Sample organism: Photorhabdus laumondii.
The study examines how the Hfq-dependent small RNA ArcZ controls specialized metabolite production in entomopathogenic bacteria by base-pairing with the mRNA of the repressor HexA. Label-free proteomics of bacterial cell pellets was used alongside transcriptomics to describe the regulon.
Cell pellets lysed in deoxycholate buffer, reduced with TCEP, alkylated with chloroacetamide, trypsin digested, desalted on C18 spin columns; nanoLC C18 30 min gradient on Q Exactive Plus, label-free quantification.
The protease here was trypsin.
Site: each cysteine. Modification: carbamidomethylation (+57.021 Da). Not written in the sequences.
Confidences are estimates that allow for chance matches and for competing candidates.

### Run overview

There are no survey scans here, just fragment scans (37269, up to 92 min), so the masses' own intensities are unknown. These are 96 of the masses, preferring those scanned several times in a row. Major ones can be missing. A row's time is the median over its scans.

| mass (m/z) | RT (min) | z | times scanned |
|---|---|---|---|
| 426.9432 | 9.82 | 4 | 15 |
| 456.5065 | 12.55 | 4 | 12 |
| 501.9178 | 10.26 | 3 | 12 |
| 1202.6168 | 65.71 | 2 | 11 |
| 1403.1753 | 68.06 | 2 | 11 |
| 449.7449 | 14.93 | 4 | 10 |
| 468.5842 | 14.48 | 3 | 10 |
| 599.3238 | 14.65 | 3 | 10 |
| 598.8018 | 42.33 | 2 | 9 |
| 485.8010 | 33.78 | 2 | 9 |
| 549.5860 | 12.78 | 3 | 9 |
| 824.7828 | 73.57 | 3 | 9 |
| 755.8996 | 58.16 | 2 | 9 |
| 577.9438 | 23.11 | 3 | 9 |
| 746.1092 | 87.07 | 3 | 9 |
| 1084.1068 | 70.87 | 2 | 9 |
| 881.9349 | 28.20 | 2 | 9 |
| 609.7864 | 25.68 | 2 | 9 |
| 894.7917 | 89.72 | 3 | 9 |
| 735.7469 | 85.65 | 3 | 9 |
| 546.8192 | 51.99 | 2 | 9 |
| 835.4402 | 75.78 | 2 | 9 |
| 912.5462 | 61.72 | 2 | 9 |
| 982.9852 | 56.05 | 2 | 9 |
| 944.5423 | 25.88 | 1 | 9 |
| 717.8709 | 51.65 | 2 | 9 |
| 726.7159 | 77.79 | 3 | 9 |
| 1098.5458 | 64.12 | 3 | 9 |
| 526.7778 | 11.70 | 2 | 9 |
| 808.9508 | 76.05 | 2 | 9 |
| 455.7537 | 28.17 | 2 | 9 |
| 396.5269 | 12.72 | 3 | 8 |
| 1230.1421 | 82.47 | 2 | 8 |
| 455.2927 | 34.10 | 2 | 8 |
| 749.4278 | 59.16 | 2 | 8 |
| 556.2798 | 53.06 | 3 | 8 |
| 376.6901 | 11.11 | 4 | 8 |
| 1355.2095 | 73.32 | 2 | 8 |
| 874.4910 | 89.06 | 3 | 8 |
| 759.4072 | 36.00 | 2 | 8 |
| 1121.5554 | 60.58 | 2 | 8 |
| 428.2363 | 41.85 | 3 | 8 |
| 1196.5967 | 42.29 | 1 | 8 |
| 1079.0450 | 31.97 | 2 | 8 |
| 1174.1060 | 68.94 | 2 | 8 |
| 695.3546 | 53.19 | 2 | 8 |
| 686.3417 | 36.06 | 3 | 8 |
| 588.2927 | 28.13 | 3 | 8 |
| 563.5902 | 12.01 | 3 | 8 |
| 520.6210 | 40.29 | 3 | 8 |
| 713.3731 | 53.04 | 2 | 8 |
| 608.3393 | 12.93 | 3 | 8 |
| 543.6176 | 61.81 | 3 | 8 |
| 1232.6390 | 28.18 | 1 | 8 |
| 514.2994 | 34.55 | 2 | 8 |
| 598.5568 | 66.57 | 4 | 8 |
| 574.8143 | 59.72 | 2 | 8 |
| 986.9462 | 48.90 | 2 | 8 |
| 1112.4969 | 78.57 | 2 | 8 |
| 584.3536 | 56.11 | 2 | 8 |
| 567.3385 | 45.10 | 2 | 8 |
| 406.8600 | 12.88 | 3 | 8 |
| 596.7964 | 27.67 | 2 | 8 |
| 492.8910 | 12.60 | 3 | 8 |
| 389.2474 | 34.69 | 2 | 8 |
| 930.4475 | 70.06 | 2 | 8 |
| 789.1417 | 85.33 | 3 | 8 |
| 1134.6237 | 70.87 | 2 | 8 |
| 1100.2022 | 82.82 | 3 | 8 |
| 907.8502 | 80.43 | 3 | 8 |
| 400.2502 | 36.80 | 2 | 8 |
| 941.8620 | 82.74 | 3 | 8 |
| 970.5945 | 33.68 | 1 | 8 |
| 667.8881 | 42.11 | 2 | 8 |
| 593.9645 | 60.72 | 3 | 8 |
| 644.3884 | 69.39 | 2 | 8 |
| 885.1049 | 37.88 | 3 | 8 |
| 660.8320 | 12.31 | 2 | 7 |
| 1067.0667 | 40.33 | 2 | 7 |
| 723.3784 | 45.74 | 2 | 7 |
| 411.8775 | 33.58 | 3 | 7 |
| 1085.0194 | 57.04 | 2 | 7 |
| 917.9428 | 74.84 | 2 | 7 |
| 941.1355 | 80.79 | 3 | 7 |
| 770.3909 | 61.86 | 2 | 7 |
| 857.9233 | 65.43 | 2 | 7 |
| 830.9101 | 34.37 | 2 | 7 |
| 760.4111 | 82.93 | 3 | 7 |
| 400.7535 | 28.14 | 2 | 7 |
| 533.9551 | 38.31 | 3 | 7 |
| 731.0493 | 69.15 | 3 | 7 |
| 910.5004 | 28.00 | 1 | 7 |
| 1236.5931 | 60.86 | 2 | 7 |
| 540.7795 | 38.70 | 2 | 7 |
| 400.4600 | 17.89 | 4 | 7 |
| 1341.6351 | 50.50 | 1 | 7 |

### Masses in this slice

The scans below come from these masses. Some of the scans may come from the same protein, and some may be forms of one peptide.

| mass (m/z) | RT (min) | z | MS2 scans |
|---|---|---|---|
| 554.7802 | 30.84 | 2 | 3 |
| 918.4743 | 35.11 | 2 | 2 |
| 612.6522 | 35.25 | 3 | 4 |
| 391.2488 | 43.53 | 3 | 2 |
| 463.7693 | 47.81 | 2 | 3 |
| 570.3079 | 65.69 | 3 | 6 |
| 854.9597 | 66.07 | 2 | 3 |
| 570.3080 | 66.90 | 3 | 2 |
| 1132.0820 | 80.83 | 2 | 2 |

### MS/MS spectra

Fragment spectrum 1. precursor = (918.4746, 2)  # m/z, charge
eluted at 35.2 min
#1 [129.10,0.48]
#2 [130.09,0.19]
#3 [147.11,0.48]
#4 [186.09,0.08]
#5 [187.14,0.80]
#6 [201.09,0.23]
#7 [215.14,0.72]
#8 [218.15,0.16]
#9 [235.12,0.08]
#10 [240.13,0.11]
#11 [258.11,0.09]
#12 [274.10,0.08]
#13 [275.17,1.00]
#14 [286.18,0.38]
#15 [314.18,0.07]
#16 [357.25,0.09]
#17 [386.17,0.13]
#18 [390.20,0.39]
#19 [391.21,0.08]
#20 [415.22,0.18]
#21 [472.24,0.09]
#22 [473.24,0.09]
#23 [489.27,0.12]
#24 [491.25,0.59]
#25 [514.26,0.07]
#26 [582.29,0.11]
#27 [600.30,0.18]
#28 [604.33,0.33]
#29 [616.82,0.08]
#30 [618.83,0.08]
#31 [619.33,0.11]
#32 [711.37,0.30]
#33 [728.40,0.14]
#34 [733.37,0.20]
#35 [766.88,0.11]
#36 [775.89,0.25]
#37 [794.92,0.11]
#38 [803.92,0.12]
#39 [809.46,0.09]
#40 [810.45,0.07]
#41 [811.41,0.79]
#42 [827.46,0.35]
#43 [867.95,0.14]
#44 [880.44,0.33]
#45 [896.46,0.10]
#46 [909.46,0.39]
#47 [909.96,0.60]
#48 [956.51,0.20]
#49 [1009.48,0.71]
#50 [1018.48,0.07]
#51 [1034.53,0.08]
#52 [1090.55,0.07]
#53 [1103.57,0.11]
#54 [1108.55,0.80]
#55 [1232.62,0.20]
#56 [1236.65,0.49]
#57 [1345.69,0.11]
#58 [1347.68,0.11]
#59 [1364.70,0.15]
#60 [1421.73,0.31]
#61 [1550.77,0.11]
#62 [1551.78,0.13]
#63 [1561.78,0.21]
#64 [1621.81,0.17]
Putative IDs:
1. TLAEGQKVEFEITDGAK (99%)
Source protein: Cold shock-like protein (cspE, Q7N769)
Peak annotations: 129.10 [y1-H2O] | 130.09 [y1-NH3] | 147.11 [y1] | 186.09 [int GQ] | 187.14 [a2] | 201.09 [int AE] | 215.14 [b2] | 218.15 [y2] | 258.11 [int AEG] | 274.10 [int TDG] | 275.17 [y3] | 286.18 [b3] | 314.18 [int GQK] | 386.17 [int AEGQ] | 390.20 [y4] | 415.22 [b4] | 472.24 [b5] | 473.24 [y5-H2O] | 491.25 [y5] | 582.29 [b6-H2O] | 600.30 [b6] | 604.33 [y6] | 616.82 [b11 2+] | 618.83 [y11 2+] | 619.33 [y11 2+ isotope] | 711.37 [y13 2+] | 728.40 [b7] | 733.37 [y7] | 766.88 [y14-H2O 2+] | 775.89 [y14 2+] | 809.46 [b8-H2O] | 811.41 [y15 2+] | 827.46 [b8] | 867.95 [y16 2+] | 880.44 [y8] | 909.46 [prec-H2O 2+] | 909.96 [prec-NH3 2+] | 956.51 [b9] | 1009.48 [y9] | 1090.55 [y10-H2O] | 1103.57 [b10] | 1108.55 [y10] | 1232.62 [b11] | 1236.65 [y11] | 1345.69 [b12] | 1347.68 [y12-NH3] | 1364.70 [y12] | 1421.73 [y13] | 1550.77 [y14] | 1551.78 [y14 isotope] | 1561.78 [b14] | 1621.81 [y15]

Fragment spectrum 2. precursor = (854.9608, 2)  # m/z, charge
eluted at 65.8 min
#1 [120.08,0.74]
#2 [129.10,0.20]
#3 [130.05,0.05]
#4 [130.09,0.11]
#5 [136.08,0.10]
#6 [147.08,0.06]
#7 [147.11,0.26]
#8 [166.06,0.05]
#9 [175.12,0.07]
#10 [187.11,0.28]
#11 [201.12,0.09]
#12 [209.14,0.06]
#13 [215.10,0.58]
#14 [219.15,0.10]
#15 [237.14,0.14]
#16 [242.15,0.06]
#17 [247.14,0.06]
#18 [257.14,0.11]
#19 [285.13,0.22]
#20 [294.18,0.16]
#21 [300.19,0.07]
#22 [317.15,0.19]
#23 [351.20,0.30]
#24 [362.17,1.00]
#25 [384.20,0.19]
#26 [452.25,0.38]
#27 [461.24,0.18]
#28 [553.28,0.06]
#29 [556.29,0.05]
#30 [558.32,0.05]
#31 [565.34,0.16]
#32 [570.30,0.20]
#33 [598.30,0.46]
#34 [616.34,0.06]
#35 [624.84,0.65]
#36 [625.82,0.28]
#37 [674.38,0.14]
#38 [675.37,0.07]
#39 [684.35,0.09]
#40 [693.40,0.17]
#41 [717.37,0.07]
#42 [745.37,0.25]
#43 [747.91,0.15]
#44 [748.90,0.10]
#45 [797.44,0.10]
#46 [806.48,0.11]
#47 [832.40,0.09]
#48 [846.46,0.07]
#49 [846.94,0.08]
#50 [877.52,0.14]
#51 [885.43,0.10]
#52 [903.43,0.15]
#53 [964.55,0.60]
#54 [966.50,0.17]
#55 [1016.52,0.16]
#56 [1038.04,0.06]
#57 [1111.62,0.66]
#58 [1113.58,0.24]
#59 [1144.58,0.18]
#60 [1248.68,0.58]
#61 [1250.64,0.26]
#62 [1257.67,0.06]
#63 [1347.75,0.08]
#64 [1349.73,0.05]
Putative IDs:
1. DVFVHFSAIQITGFK (99%)
Source protein: Cold shock-like protein (cspE, Q7N769)
Peak annotations: 120.08 [F immonium] | 129.10 [y1-H2O] | 130.09 [y1-NH3] | 147.11 [y1] | 187.11 [a2] | 209.14 [int VH-CO] | 215.10 [b2] | 219.15 [int VF-CO] | 237.14 [int VH] | 242.15 [int IQ] | 247.14 [int VF] | 257.14 [int HF-CO] | 285.13 [int HF] | 294.18 [y2] | 351.20 [y3] | 362.17 [b3] | 384.20 [int FVH] | 452.25 [y4] | 461.24 [b4] | 565.34 [y5] | 570.30 [a5] | 598.30 [b5] | 624.84 [y11 2+] | 674.38 [y12 2+] | 693.40 [y6] | 717.37 [a6] | 745.37 [b6] | 747.91 [y13 2+] | 797.44 [y14 2+] | 806.48 [y7] | 832.40 [b7] | 877.52 [y8] | 885.43 [b8-H2O] | 903.43 [b8] | 964.55 [y9] | 1016.52 [b9] | 1111.62 [y10] | 1144.58 [b10] | 1248.68 [y11] | 1257.67 [b11] | 1347.75 [y12]

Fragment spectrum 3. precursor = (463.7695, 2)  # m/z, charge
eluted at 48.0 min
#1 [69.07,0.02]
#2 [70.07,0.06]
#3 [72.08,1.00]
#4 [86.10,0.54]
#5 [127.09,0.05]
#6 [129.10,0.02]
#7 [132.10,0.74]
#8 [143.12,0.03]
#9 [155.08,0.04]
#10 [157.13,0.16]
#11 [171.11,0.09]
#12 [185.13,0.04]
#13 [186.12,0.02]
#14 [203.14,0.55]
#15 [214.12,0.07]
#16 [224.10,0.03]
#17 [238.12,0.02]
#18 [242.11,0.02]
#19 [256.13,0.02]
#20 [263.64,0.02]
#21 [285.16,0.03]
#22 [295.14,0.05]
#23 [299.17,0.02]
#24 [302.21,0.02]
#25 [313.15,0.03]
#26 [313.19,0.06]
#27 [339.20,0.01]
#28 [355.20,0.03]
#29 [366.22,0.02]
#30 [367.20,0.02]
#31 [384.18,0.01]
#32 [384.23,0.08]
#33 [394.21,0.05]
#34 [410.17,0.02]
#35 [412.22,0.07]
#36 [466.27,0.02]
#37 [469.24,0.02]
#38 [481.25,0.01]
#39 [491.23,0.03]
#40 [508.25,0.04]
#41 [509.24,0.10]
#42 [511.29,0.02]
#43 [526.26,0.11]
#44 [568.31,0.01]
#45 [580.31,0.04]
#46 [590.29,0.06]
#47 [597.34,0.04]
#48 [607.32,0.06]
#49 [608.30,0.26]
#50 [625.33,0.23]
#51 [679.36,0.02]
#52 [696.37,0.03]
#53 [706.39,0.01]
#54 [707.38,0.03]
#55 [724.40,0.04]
Putative IDs:
1. GPSAVNVVAI (99%)
Source protein: Cold shock-like protein (cspE, Q7N769)
Peak annotations: 70.07 [P immonium] | 72.08 [V immonium] | 86.10 [L/I immonium] | 127.09 [a2] | 132.10 [y1] | 143.12 [int AV-CO] | 155.08 [b2] | 171.11 [int AV] | 185.13 [y2-H2O] | 203.14 [y2] | 214.12 [a3] | 224.10 [b3-H2O] | 238.12 [int PSA-H2O] | 242.11 [b3] | 256.13 [int PSA] | 285.16 [a4] | 295.14 [b4-H2O] | 302.21 [y3] | 313.15 [b4] | 313.19 [int VNV] | 355.20 [int PSAV] | 384.23 [a5] | 394.21 [b5-H2O] | 412.22 [b5] | 469.24 [int PSAVN] | 508.25 [b6-H2O] | 509.24 [b6-NH3] | 526.26 [b6] | 568.31 [int PSAVNV] | 597.34 [a7] | 607.32 [b7-H2O] | 608.30 [b7-NH3] | 625.33 [b7] | 706.39 [b8-H2O] | 707.38 [b8-NH3] | 724.40 [b8]

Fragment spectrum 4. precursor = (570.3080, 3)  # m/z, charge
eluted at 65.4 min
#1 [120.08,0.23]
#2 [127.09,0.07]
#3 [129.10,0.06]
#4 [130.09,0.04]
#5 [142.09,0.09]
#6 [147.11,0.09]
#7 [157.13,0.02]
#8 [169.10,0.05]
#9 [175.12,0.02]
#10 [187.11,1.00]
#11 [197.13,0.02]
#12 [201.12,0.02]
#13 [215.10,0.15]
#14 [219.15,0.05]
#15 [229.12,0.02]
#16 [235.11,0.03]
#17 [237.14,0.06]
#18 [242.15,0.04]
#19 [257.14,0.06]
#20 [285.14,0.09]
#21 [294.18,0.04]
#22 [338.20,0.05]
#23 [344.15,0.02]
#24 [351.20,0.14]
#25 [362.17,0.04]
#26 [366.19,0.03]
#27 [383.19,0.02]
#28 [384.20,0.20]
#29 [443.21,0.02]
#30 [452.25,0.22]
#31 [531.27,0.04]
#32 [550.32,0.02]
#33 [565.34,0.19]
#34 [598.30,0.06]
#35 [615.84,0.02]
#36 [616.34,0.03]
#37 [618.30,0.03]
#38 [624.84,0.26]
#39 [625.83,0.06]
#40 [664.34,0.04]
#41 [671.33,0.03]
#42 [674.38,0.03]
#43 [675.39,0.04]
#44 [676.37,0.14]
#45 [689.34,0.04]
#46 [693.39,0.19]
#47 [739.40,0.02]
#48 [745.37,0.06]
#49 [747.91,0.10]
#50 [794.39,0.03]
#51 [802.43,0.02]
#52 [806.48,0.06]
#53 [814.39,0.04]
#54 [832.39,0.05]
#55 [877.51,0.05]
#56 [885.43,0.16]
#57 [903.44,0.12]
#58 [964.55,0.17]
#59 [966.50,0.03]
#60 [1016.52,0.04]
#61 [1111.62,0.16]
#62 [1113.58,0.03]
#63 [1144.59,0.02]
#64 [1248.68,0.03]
The same neutral mass as scan 2, at another charge and at about the same time. The peaks in common include scan 2's y7, y8, y9, y10, y11, y11 2+, y12 2+ and y13 2+.
Putative IDs:
1. DVFVHFSAIQITGFK (99%)
Source protein: Cold shock-like protein (cspE, Q7N769)
Peak annotations: 120.08 [F immonium] | 129.10 [y1-H2O] | 130.09 [y1-NH3] | 147.11 [y1] | 187.11 [a2] | 215.10 [b2] | 235.11 [int FS] | 237.14 [int VH] | 242.15 [int IQ] | 257.14 [int HF-CO] | 285.14 [int HF] | 294.18 [y2] | 338.20 [y6-H2O 2+] | 351.20 [y3] | 362.17 [b3] | 384.20 [int FVH] | 443.21 [int HFSA] | 452.25 [y4] | 531.27 [int FVHF] | 565.34 [y5] | 598.30 [b5] | 615.84 [y11-H2O 2+] | 616.34 [y11-H2O 2+ isotope] | 624.84 [y11 2+] | 674.38 [y12 2+] | 675.39 [y6-H2O] | 676.37 [y6-NH3] | 693.39 [y6] | 739.40 [y13-NH3 2+] | 745.37 [b6] | 747.91 [y13 2+] | 806.48 [y7] | 814.39 [b7-H2O] | 832.39 [b7] | 877.51 [y8] | 885.43 [b8-H2O] | 903.44 [b8] | 964.55 [y9] | 1016.52 [b9] | 1111.62 [y10] | 1248.68 [y11]

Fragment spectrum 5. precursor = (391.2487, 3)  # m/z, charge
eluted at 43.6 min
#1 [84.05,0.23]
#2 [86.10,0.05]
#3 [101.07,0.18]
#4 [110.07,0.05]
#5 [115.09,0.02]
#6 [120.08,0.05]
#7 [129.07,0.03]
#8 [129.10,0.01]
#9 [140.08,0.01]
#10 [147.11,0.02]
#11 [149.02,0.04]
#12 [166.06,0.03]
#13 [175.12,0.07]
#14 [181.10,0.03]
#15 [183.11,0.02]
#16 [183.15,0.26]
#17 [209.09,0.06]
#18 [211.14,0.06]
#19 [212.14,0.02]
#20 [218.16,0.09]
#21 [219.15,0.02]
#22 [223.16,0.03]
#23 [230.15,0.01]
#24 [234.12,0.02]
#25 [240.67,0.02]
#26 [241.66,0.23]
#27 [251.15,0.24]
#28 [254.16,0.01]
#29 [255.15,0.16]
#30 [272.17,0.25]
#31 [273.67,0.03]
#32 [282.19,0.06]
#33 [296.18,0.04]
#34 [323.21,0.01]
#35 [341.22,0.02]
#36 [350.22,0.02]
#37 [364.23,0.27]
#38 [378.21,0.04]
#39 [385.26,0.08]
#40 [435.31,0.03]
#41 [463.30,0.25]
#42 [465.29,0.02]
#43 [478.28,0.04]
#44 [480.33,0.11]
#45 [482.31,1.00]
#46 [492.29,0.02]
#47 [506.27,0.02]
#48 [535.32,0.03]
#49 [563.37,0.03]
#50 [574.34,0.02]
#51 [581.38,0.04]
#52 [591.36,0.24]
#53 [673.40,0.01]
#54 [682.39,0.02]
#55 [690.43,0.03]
Putative IDs: no confident match

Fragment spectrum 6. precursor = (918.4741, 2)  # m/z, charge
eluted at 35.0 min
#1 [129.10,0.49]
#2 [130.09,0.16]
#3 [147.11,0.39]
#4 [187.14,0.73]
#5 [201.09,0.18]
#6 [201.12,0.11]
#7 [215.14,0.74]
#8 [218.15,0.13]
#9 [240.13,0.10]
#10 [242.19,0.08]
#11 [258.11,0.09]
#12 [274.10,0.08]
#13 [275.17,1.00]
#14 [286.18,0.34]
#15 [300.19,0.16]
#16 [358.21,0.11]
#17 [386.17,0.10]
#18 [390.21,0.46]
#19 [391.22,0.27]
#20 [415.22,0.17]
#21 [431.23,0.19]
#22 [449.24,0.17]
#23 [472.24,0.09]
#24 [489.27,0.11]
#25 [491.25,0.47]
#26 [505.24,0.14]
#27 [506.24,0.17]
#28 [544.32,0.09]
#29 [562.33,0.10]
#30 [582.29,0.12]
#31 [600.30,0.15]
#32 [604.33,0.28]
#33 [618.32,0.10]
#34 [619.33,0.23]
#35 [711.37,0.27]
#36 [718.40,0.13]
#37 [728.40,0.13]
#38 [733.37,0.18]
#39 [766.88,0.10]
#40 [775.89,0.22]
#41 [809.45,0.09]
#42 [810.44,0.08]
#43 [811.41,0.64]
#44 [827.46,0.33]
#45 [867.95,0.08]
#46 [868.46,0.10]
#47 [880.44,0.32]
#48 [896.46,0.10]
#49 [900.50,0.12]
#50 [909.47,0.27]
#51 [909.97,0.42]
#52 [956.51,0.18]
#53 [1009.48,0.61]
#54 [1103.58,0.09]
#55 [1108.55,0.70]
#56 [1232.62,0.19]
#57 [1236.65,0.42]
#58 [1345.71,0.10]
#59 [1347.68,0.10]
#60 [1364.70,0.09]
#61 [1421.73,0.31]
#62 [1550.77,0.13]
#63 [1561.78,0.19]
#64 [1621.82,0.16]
The same precursor as scan 1 and at about the same time. The peaks in common include that scan's y12, y13, y13 2+, y14, y14 2+, y15, y15 2+ and y16 2+.
Putative IDs:
1. TLAEGQKVEFEITDGAK (99%)
Source protein: Cold shock-like protein (cspE, Q7N769)
Peak annotations: 129.10 [y1-H2O] | 130.09 [y1-NH3] | 147.11 [y1] | 187.14 [a2] | 201.09 [int AE] | 201.12 [y2-NH3] | 215.14 [b2] | 218.15 [y2] | 258.11 [int AEG] | 274.10 [int TDG] | 275.17 [y3] | 286.18 [b3] | 386.17 [int AEGQ] | 390.21 [int FEI] | 415.22 [b4] | 472.24 [b5] | 491.25 [y5] | 582.29 [b6-H2O] | 600.30 [b6] | 604.33 [y6] | 711.37 [y13 2+] | 728.40 [b7] | 733.37 [y7] | 766.88 [y14-H2O 2+] | 775.89 [y14 2+] | 809.45 [b8-H2O] | 810.44 [b8-NH3] | 811.41 [y15 2+] | 827.46 [b8] | 867.95 [y16 2+] | 868.46 [y16 2+ isotope] | 880.44 [y8] | 909.47 [prec-H2O 2+] | 909.97 [prec-NH3 2+] | 956.51 [b9] | 1009.48 [y9] | 1103.58 [b10] | 1108.55 [y10] | 1232.62 [b11] | 1236.65 [y11] | 1345.71 [b12] | 1347.68 [y12-NH3] | 1364.70 [y12] | 1421.73 [y13] | 1550.77 [y14] | 1561.78 [b14] | 1621.82 [y15]

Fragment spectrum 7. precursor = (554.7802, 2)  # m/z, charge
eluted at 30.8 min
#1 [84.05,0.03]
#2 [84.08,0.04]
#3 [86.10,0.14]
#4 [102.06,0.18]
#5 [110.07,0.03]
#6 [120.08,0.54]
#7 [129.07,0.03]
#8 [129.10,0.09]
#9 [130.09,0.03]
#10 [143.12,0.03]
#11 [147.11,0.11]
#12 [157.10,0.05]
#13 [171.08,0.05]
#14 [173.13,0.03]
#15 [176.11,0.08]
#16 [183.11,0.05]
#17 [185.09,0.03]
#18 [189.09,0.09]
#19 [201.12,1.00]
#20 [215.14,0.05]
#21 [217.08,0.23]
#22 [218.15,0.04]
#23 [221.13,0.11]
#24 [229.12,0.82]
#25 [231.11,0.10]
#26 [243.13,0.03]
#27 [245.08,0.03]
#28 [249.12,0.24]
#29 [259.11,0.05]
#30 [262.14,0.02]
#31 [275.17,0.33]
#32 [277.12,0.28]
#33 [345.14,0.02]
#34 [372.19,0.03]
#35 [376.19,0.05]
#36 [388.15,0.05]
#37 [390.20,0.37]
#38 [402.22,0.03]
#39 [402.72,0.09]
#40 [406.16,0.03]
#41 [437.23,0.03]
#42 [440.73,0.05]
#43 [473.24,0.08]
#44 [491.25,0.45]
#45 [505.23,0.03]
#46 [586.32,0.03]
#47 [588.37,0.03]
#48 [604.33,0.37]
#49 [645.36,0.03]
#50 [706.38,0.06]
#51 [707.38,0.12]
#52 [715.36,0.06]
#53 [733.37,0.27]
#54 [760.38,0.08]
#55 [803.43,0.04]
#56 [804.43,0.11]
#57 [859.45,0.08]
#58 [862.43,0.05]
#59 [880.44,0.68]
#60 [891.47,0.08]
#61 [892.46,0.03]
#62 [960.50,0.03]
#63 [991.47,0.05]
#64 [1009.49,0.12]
Relative to scan 6, this peptide measures about 727.39 Da lighter. Recurring here: that scan's y1, y2, y3, y5, y6, y7, y8 and y9. Moved by the same mass: scan 6's b9 to 229.12 (b2 here), b10 to 376.19 (b3 here), b11 to 505.23 (b4 here).
Putative IDs:
1. VEFEITDGAK (99%)
Source protein: Cold shock-like protein (cspE, Q7N769)
Peak annotations: 84.05 [E-H2O immonium] | 84.08 [K-NH3 immonium] | 86.10 [L/I immonium] | 102.06 [E immonium] | 120.08 [F immonium] | 129.07 [int GA] | 129.10 [y1-H2O] | 130.09 [y1-NH3] | 147.11 [y1] | 189.09 [int TD-CO] | 201.12 [a2] | 215.14 [int IT] | 217.08 [int TD] | 218.15 [y2] | 229.12 [b2] | 243.13 [int EI] | 249.12 [int EF-CO] | 259.11 [int EF-H2O] | 275.17 [y3] | 277.12 [int EF] | 345.14 [int TDGA] | 372.19 [y4-H2O] | 376.19 [b3] | 388.15 [int EFE-H2O] | 390.20 [y4] | 406.16 [int EFE] | 440.73 [y8 2+] | 473.24 [y5-H2O] | 491.25 [y5] | 505.23 [b4] | 586.32 [y6-H2O] | 604.33 [y6] | 715.36 [y7-H2O] | 733.37 [y7] | 862.43 [y8-H2O] | 880.44 [y8] | 991.47 [y9-H2O] | 1009.49 [y9]

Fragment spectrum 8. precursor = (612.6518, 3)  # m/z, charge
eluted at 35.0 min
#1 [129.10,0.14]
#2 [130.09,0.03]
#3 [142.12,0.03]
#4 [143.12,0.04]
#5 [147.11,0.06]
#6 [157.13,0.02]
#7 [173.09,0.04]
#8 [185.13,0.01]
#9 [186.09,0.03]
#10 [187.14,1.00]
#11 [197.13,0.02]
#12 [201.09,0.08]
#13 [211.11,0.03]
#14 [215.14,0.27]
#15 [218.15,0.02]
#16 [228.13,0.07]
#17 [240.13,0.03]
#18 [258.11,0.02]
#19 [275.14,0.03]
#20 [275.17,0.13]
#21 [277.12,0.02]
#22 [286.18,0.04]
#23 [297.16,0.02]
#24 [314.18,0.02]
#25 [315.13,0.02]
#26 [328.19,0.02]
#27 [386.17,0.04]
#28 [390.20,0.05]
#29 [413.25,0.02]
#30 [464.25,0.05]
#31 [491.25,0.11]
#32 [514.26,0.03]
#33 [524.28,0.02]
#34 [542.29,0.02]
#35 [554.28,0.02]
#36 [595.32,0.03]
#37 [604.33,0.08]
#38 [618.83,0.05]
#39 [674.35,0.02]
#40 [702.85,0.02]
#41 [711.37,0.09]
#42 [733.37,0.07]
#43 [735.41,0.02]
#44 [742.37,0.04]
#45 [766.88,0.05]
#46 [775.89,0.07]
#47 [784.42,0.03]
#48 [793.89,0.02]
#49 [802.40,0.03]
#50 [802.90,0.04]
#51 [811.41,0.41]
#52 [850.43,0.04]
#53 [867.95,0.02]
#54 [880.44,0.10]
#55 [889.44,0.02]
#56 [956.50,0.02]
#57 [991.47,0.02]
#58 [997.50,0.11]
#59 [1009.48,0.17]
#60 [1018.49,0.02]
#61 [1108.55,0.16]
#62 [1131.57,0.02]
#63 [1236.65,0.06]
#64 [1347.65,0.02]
The same neutral mass as scan 6, at another charge and at about the same time. The peaks in common include that scan's y8, y9, y10, y11, y13 2+, y14 2+, y15 2+ and y16 2+.
Putative IDs:
1. TLAEGQKVEFEITDGAK (99%)
Source protein: Cold shock-like protein (cspE, Q7N769)
Peak annotations: 129.10 [y1-H2O] | 130.09 [y1-NH3] | 147.11 [y1] | 157.13 [int LA-CO] | 173.09 [int AE-CO] | 185.13 [int LA] | 186.09 [int GQ] | 187.14 [a2] | 197.13 [b2-H2O] | 201.09 [int AE] | 215.14 [b2] | 218.15 [y2] | 258.11 [int AEG] | 275.17 [y3] | 277.12 [int EF] | 286.18 [b3] | 314.18 [int GQK] | 315.13 [int EGQ] | 386.17 [int AEGQ] | 390.20 [y4] | 413.25 [int GQKV] | 491.25 [y5] | 604.33 [y6] | 618.83 [y11 2+] | 674.35 [y12-NH3 2+] | 702.85 [y13-NH3 2+] | 711.37 [y13 2+] | 733.37 [y7] | 766.88 [y14-H2O 2+] | 775.89 [y14 2+] | 802.40 [y15-H2O 2+] | 802.90 [y15-NH3 2+] | 811.41 [y15 2+] | 867.95 [y16 2+] | 880.44 [y8] | 956.50 [b9] | 991.47 [y9-H2O] | 1009.48 [y9] | 1108.55 [y10] | 1236.65 [y11]

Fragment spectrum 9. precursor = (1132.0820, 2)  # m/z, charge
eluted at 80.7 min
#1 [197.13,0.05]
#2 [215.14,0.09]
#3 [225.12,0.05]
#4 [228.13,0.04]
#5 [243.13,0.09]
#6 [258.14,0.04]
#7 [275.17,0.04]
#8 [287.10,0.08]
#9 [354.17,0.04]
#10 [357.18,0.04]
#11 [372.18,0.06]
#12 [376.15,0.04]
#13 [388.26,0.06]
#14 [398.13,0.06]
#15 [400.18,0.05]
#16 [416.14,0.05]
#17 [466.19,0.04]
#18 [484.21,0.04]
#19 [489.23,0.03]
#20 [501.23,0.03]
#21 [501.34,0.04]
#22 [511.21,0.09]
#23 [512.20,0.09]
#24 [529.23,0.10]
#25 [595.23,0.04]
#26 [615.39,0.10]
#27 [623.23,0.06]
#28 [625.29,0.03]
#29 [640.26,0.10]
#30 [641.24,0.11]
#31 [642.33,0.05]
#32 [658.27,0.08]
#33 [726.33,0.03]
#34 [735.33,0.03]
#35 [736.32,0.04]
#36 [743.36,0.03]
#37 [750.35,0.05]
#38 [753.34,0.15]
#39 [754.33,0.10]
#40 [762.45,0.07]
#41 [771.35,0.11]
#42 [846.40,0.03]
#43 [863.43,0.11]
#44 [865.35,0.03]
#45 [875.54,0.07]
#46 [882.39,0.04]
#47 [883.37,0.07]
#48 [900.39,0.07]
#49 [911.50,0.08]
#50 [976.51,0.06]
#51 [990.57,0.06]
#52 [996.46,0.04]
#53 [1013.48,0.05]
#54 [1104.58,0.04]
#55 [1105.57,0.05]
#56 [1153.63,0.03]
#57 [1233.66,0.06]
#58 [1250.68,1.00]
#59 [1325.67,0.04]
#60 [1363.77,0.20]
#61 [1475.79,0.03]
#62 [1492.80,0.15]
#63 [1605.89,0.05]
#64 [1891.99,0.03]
Putative IDs: none found
A peptide near this m/z would explain some peaks: ELENGNLEIPYDLFNLLQK (2+, m/z 1131.59): 243.13 [b2] | 275.17 [y2] | 372.18 [b3] | 388.26 [y3] | 501.34 [y4] | 615.39 [y5] | 762.45 [y6] | 875.54 [y7] | 990.57 [y8] | 1153.63 [y9] | 1250.68 [y10] | 1363.77 [y11] | 1492.80 [y12] | 1605.89 [y13]

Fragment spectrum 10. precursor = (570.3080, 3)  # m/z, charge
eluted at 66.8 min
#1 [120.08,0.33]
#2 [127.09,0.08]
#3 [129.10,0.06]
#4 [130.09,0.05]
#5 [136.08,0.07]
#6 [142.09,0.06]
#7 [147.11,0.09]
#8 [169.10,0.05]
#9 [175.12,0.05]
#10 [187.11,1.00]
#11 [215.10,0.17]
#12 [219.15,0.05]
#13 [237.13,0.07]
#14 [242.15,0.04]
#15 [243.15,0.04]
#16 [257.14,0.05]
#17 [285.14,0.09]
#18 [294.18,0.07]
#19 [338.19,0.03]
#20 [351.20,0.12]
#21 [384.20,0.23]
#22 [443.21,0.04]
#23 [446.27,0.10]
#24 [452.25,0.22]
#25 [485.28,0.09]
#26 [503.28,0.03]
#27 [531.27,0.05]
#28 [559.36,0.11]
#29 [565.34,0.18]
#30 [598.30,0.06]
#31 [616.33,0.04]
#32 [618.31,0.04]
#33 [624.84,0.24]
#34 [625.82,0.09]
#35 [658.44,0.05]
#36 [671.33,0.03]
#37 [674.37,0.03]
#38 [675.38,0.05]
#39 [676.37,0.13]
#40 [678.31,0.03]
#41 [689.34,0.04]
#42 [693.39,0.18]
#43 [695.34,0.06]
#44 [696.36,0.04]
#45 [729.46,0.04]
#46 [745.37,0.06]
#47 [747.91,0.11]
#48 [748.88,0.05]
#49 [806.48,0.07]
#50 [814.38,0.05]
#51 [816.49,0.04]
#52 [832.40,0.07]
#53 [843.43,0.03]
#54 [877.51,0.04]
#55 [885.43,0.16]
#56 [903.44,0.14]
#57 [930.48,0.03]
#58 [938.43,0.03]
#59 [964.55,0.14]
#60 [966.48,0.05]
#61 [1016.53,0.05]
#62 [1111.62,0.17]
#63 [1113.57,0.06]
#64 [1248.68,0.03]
Same precursor as scan 4. Shared peaks include that scan's y7, y8, y9, y10, y11, y11 2+, y12 2+ and y13 2+.
Putative IDs:
1. DVFVHFSAIQITGFK (99%)
Source protein: Cold shock-like protein (cspE, Q7N769)
Peak annotations: 120.08 [F immonium] | 129.10 [y1-H2O] | 130.09 [y1-NH3] | 147.11 [y1] | 187.11 [a2] | 215.10 [b2] | 237.13 [int VH] | 242.15 [int IQ] | 257.14 [int HF-CO] | 285.14 [int HF] | 294.18 [y2] | 338.19 [y6-H2O 2+] | 351.20 [y3] | 384.20 [int FVH] | 443.21 [int HFSA] | 452.25 [y4] | 531.27 [int FVHF] | 565.34 [y5] | 598.30 [b5] | 616.33 [y11-NH3 2+] | 624.84 [y11 2+] | 674.37 [y12 2+] | 675.38 [y6-H2O] | 676.37 [y6-NH3] | 693.39 [y6] | 745.37 [b6] | 747.91 [y13 2+] | 806.48 [y7] | 814.38 [b7-H2O] | 832.40 [b7] | 877.51 [y8] | 885.43 [b8-H2O] | 903.44 [b8] | 964.55 [y9] | 1016.53 [b9] | 1111.62 [y10] | 1248.68 [y11]

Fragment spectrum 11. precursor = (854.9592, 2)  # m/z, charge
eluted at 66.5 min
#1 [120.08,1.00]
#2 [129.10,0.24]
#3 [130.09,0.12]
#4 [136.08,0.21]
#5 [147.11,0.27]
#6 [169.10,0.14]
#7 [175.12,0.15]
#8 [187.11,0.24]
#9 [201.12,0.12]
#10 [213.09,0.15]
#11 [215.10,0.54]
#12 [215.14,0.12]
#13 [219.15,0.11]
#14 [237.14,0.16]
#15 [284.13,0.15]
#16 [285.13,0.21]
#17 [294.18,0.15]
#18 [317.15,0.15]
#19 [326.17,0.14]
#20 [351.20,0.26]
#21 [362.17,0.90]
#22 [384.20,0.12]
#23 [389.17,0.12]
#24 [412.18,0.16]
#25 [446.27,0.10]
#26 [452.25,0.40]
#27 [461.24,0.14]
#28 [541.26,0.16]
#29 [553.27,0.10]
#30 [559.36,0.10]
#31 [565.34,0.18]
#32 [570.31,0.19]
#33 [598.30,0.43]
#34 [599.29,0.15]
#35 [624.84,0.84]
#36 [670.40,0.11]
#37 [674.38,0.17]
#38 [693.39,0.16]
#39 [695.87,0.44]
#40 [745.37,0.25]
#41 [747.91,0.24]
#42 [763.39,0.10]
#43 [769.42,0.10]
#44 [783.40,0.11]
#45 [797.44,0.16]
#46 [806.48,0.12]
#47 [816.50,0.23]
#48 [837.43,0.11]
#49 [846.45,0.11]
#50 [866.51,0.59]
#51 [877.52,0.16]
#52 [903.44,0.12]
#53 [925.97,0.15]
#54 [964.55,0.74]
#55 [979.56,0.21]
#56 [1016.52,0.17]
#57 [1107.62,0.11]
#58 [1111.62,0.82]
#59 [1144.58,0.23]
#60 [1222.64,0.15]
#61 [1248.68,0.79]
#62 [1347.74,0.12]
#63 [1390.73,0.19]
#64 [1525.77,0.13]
Same neutral mass as scan 4, in a different charge state. Shared peaks include that scan's y7, y8, y9, y10, y11, y11 2+, y12 2+ and y13 2+.
Putative IDs:
1. DVFVHFSAIQITGFK (99%)
Source protein: Cold shock-like protein (cspE, Q7N769)
Peak annotations: 120.08 [F immonium] | 129.10 [y1-H2O] | 130.09 [y1-NH3] | 147.11 [y1] | 187.11 [a2] | 215.10 [b2] | 215.14 [int IT] | 237.14 [int VH] | 285.13 [int HF] | 294.18 [y2] | 351.20 [y3] | 362.17 [b3] | 384.20 [int FVH] | 452.25 [y4] | 461.24 [b4] | 565.34 [y5] | 570.31 [a5] | 598.30 [b5] | 599.29 [b5 isotope] | 624.84 [y11 2+] | 674.38 [y12 2+] | 693.39 [y6] | 745.37 [b6] | 747.91 [y13 2+] | 806.48 [y7] | 846.45 [prec-NH3 2+] | 877.52 [y8] | 903.44 [b8] | 964.55 [y9] | 1016.52 [b9] | 1111.62 [y10] | 1144.58 [b10] | 1248.68 [y11] | 1347.74 [y12]
Likely also present: LGFPADQYSAVLSLAR (2+, m/z 854.46): 175.12 [y1] | 446.27 [y4] | 559.36 [y5] | 816.50 [y8] | 979.56 [y9] | 1107.62 [y10] | 1222.64 [y11] | 1390.73 [y13]

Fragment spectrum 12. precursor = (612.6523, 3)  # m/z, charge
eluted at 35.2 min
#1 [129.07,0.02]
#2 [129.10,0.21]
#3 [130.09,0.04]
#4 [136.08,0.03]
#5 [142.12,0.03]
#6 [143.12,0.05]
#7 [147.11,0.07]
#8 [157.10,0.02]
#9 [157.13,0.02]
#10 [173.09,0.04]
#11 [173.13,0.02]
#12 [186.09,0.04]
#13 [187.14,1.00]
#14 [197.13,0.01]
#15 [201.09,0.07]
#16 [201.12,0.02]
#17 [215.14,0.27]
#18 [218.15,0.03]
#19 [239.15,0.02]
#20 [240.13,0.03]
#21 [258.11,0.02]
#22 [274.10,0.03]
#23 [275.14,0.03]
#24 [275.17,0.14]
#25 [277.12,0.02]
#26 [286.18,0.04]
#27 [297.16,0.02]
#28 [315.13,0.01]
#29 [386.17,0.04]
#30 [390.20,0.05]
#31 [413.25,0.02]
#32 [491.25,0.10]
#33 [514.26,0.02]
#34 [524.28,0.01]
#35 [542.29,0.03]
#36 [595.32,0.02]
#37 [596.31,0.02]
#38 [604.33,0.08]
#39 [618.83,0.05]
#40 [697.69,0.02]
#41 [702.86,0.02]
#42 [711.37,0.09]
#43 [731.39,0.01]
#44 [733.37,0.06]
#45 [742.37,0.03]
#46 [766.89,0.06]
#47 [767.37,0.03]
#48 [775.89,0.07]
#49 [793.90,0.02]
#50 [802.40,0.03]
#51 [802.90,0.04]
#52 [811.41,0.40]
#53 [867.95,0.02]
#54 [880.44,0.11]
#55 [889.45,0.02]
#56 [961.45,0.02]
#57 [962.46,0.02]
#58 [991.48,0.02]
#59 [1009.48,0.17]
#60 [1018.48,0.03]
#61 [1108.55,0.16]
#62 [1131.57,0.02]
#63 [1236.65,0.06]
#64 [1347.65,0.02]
The same neutral mass as scan 1, in a different charge state and at about the same time. Recurring here: scan 1's y9, y10, y11, y11 2+, y13 2+, y14 2+, y15 2+ and y16 2+.
Putative IDs:
1. TLAEGQKVEFEITDGAK (99%)
Source protein: Cold shock-like protein (cspE, Q7N769)
Peak annotations: 129.07 [int GA] | 129.10 [y1-H2O] | 130.09 [y1-NH3] | 147.11 [y1] | 173.09 [int AE-CO] | 186.09 [int GQ] | 187.14 [a2] | 197.13 [b2-H2O] | 201.09 [int AE] | 201.12 [y2-NH3] | 215.14 [b2] | 218.15 [y2] | 258.11 [int AEG] | 274.10 [int TDG] | 275.17 [y3] | 277.12 [int EF] | 286.18 [b3] | 315.13 [int EGQ] | 386.17 [int AEGQ] | 390.20 [y4] | 413.25 [int GQKV] | 491.25 [y5] | 604.33 [y6] | 618.83 [y11 2+] | 702.86 [y13-NH3 2+] | 711.37 [y13 2+] | 733.37 [y7] | 766.89 [y14-H2O 2+] | 767.37 [y14-NH3 2+] | 775.89 [y14 2+] | 802.40 [y15-H2O 2+] | 802.90 [y15-NH3 2+] | 811.41 [y15 2+] | 867.95 [y16 2+] | 880.44 [y8] | 991.48 [y9-H2O] | 1009.48 [y9] | 1108.55 [y10] | 1236.65 [y11]

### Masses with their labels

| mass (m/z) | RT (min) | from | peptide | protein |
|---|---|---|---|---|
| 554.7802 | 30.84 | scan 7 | VEFEITDGAK | cspE |
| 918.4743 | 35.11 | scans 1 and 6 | TLAEGQKVEFEITDGAK | cspE |
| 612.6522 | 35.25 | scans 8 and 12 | TLAEGQKVEFEITDGAK | cspE |
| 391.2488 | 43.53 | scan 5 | unassigned | - |
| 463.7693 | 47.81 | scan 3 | GPSAVNVVAI | cspE |
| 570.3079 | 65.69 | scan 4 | DVFVHFSAIQITGFK | cspE |
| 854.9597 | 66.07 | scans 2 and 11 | DVFVHFSAIQITGFK | cspE |
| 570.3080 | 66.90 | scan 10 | DVFVHFSAIQITGFK | cspE |
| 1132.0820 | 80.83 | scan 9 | unassigned | - |

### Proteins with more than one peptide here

- Scans 1, 2, 3, 4, 6, 7, 8, 10, 11 and 12: 4 peptides of Cold shock-like protein (cspE, Q7N769). These scans cover residues 29-70 of its 70 residues.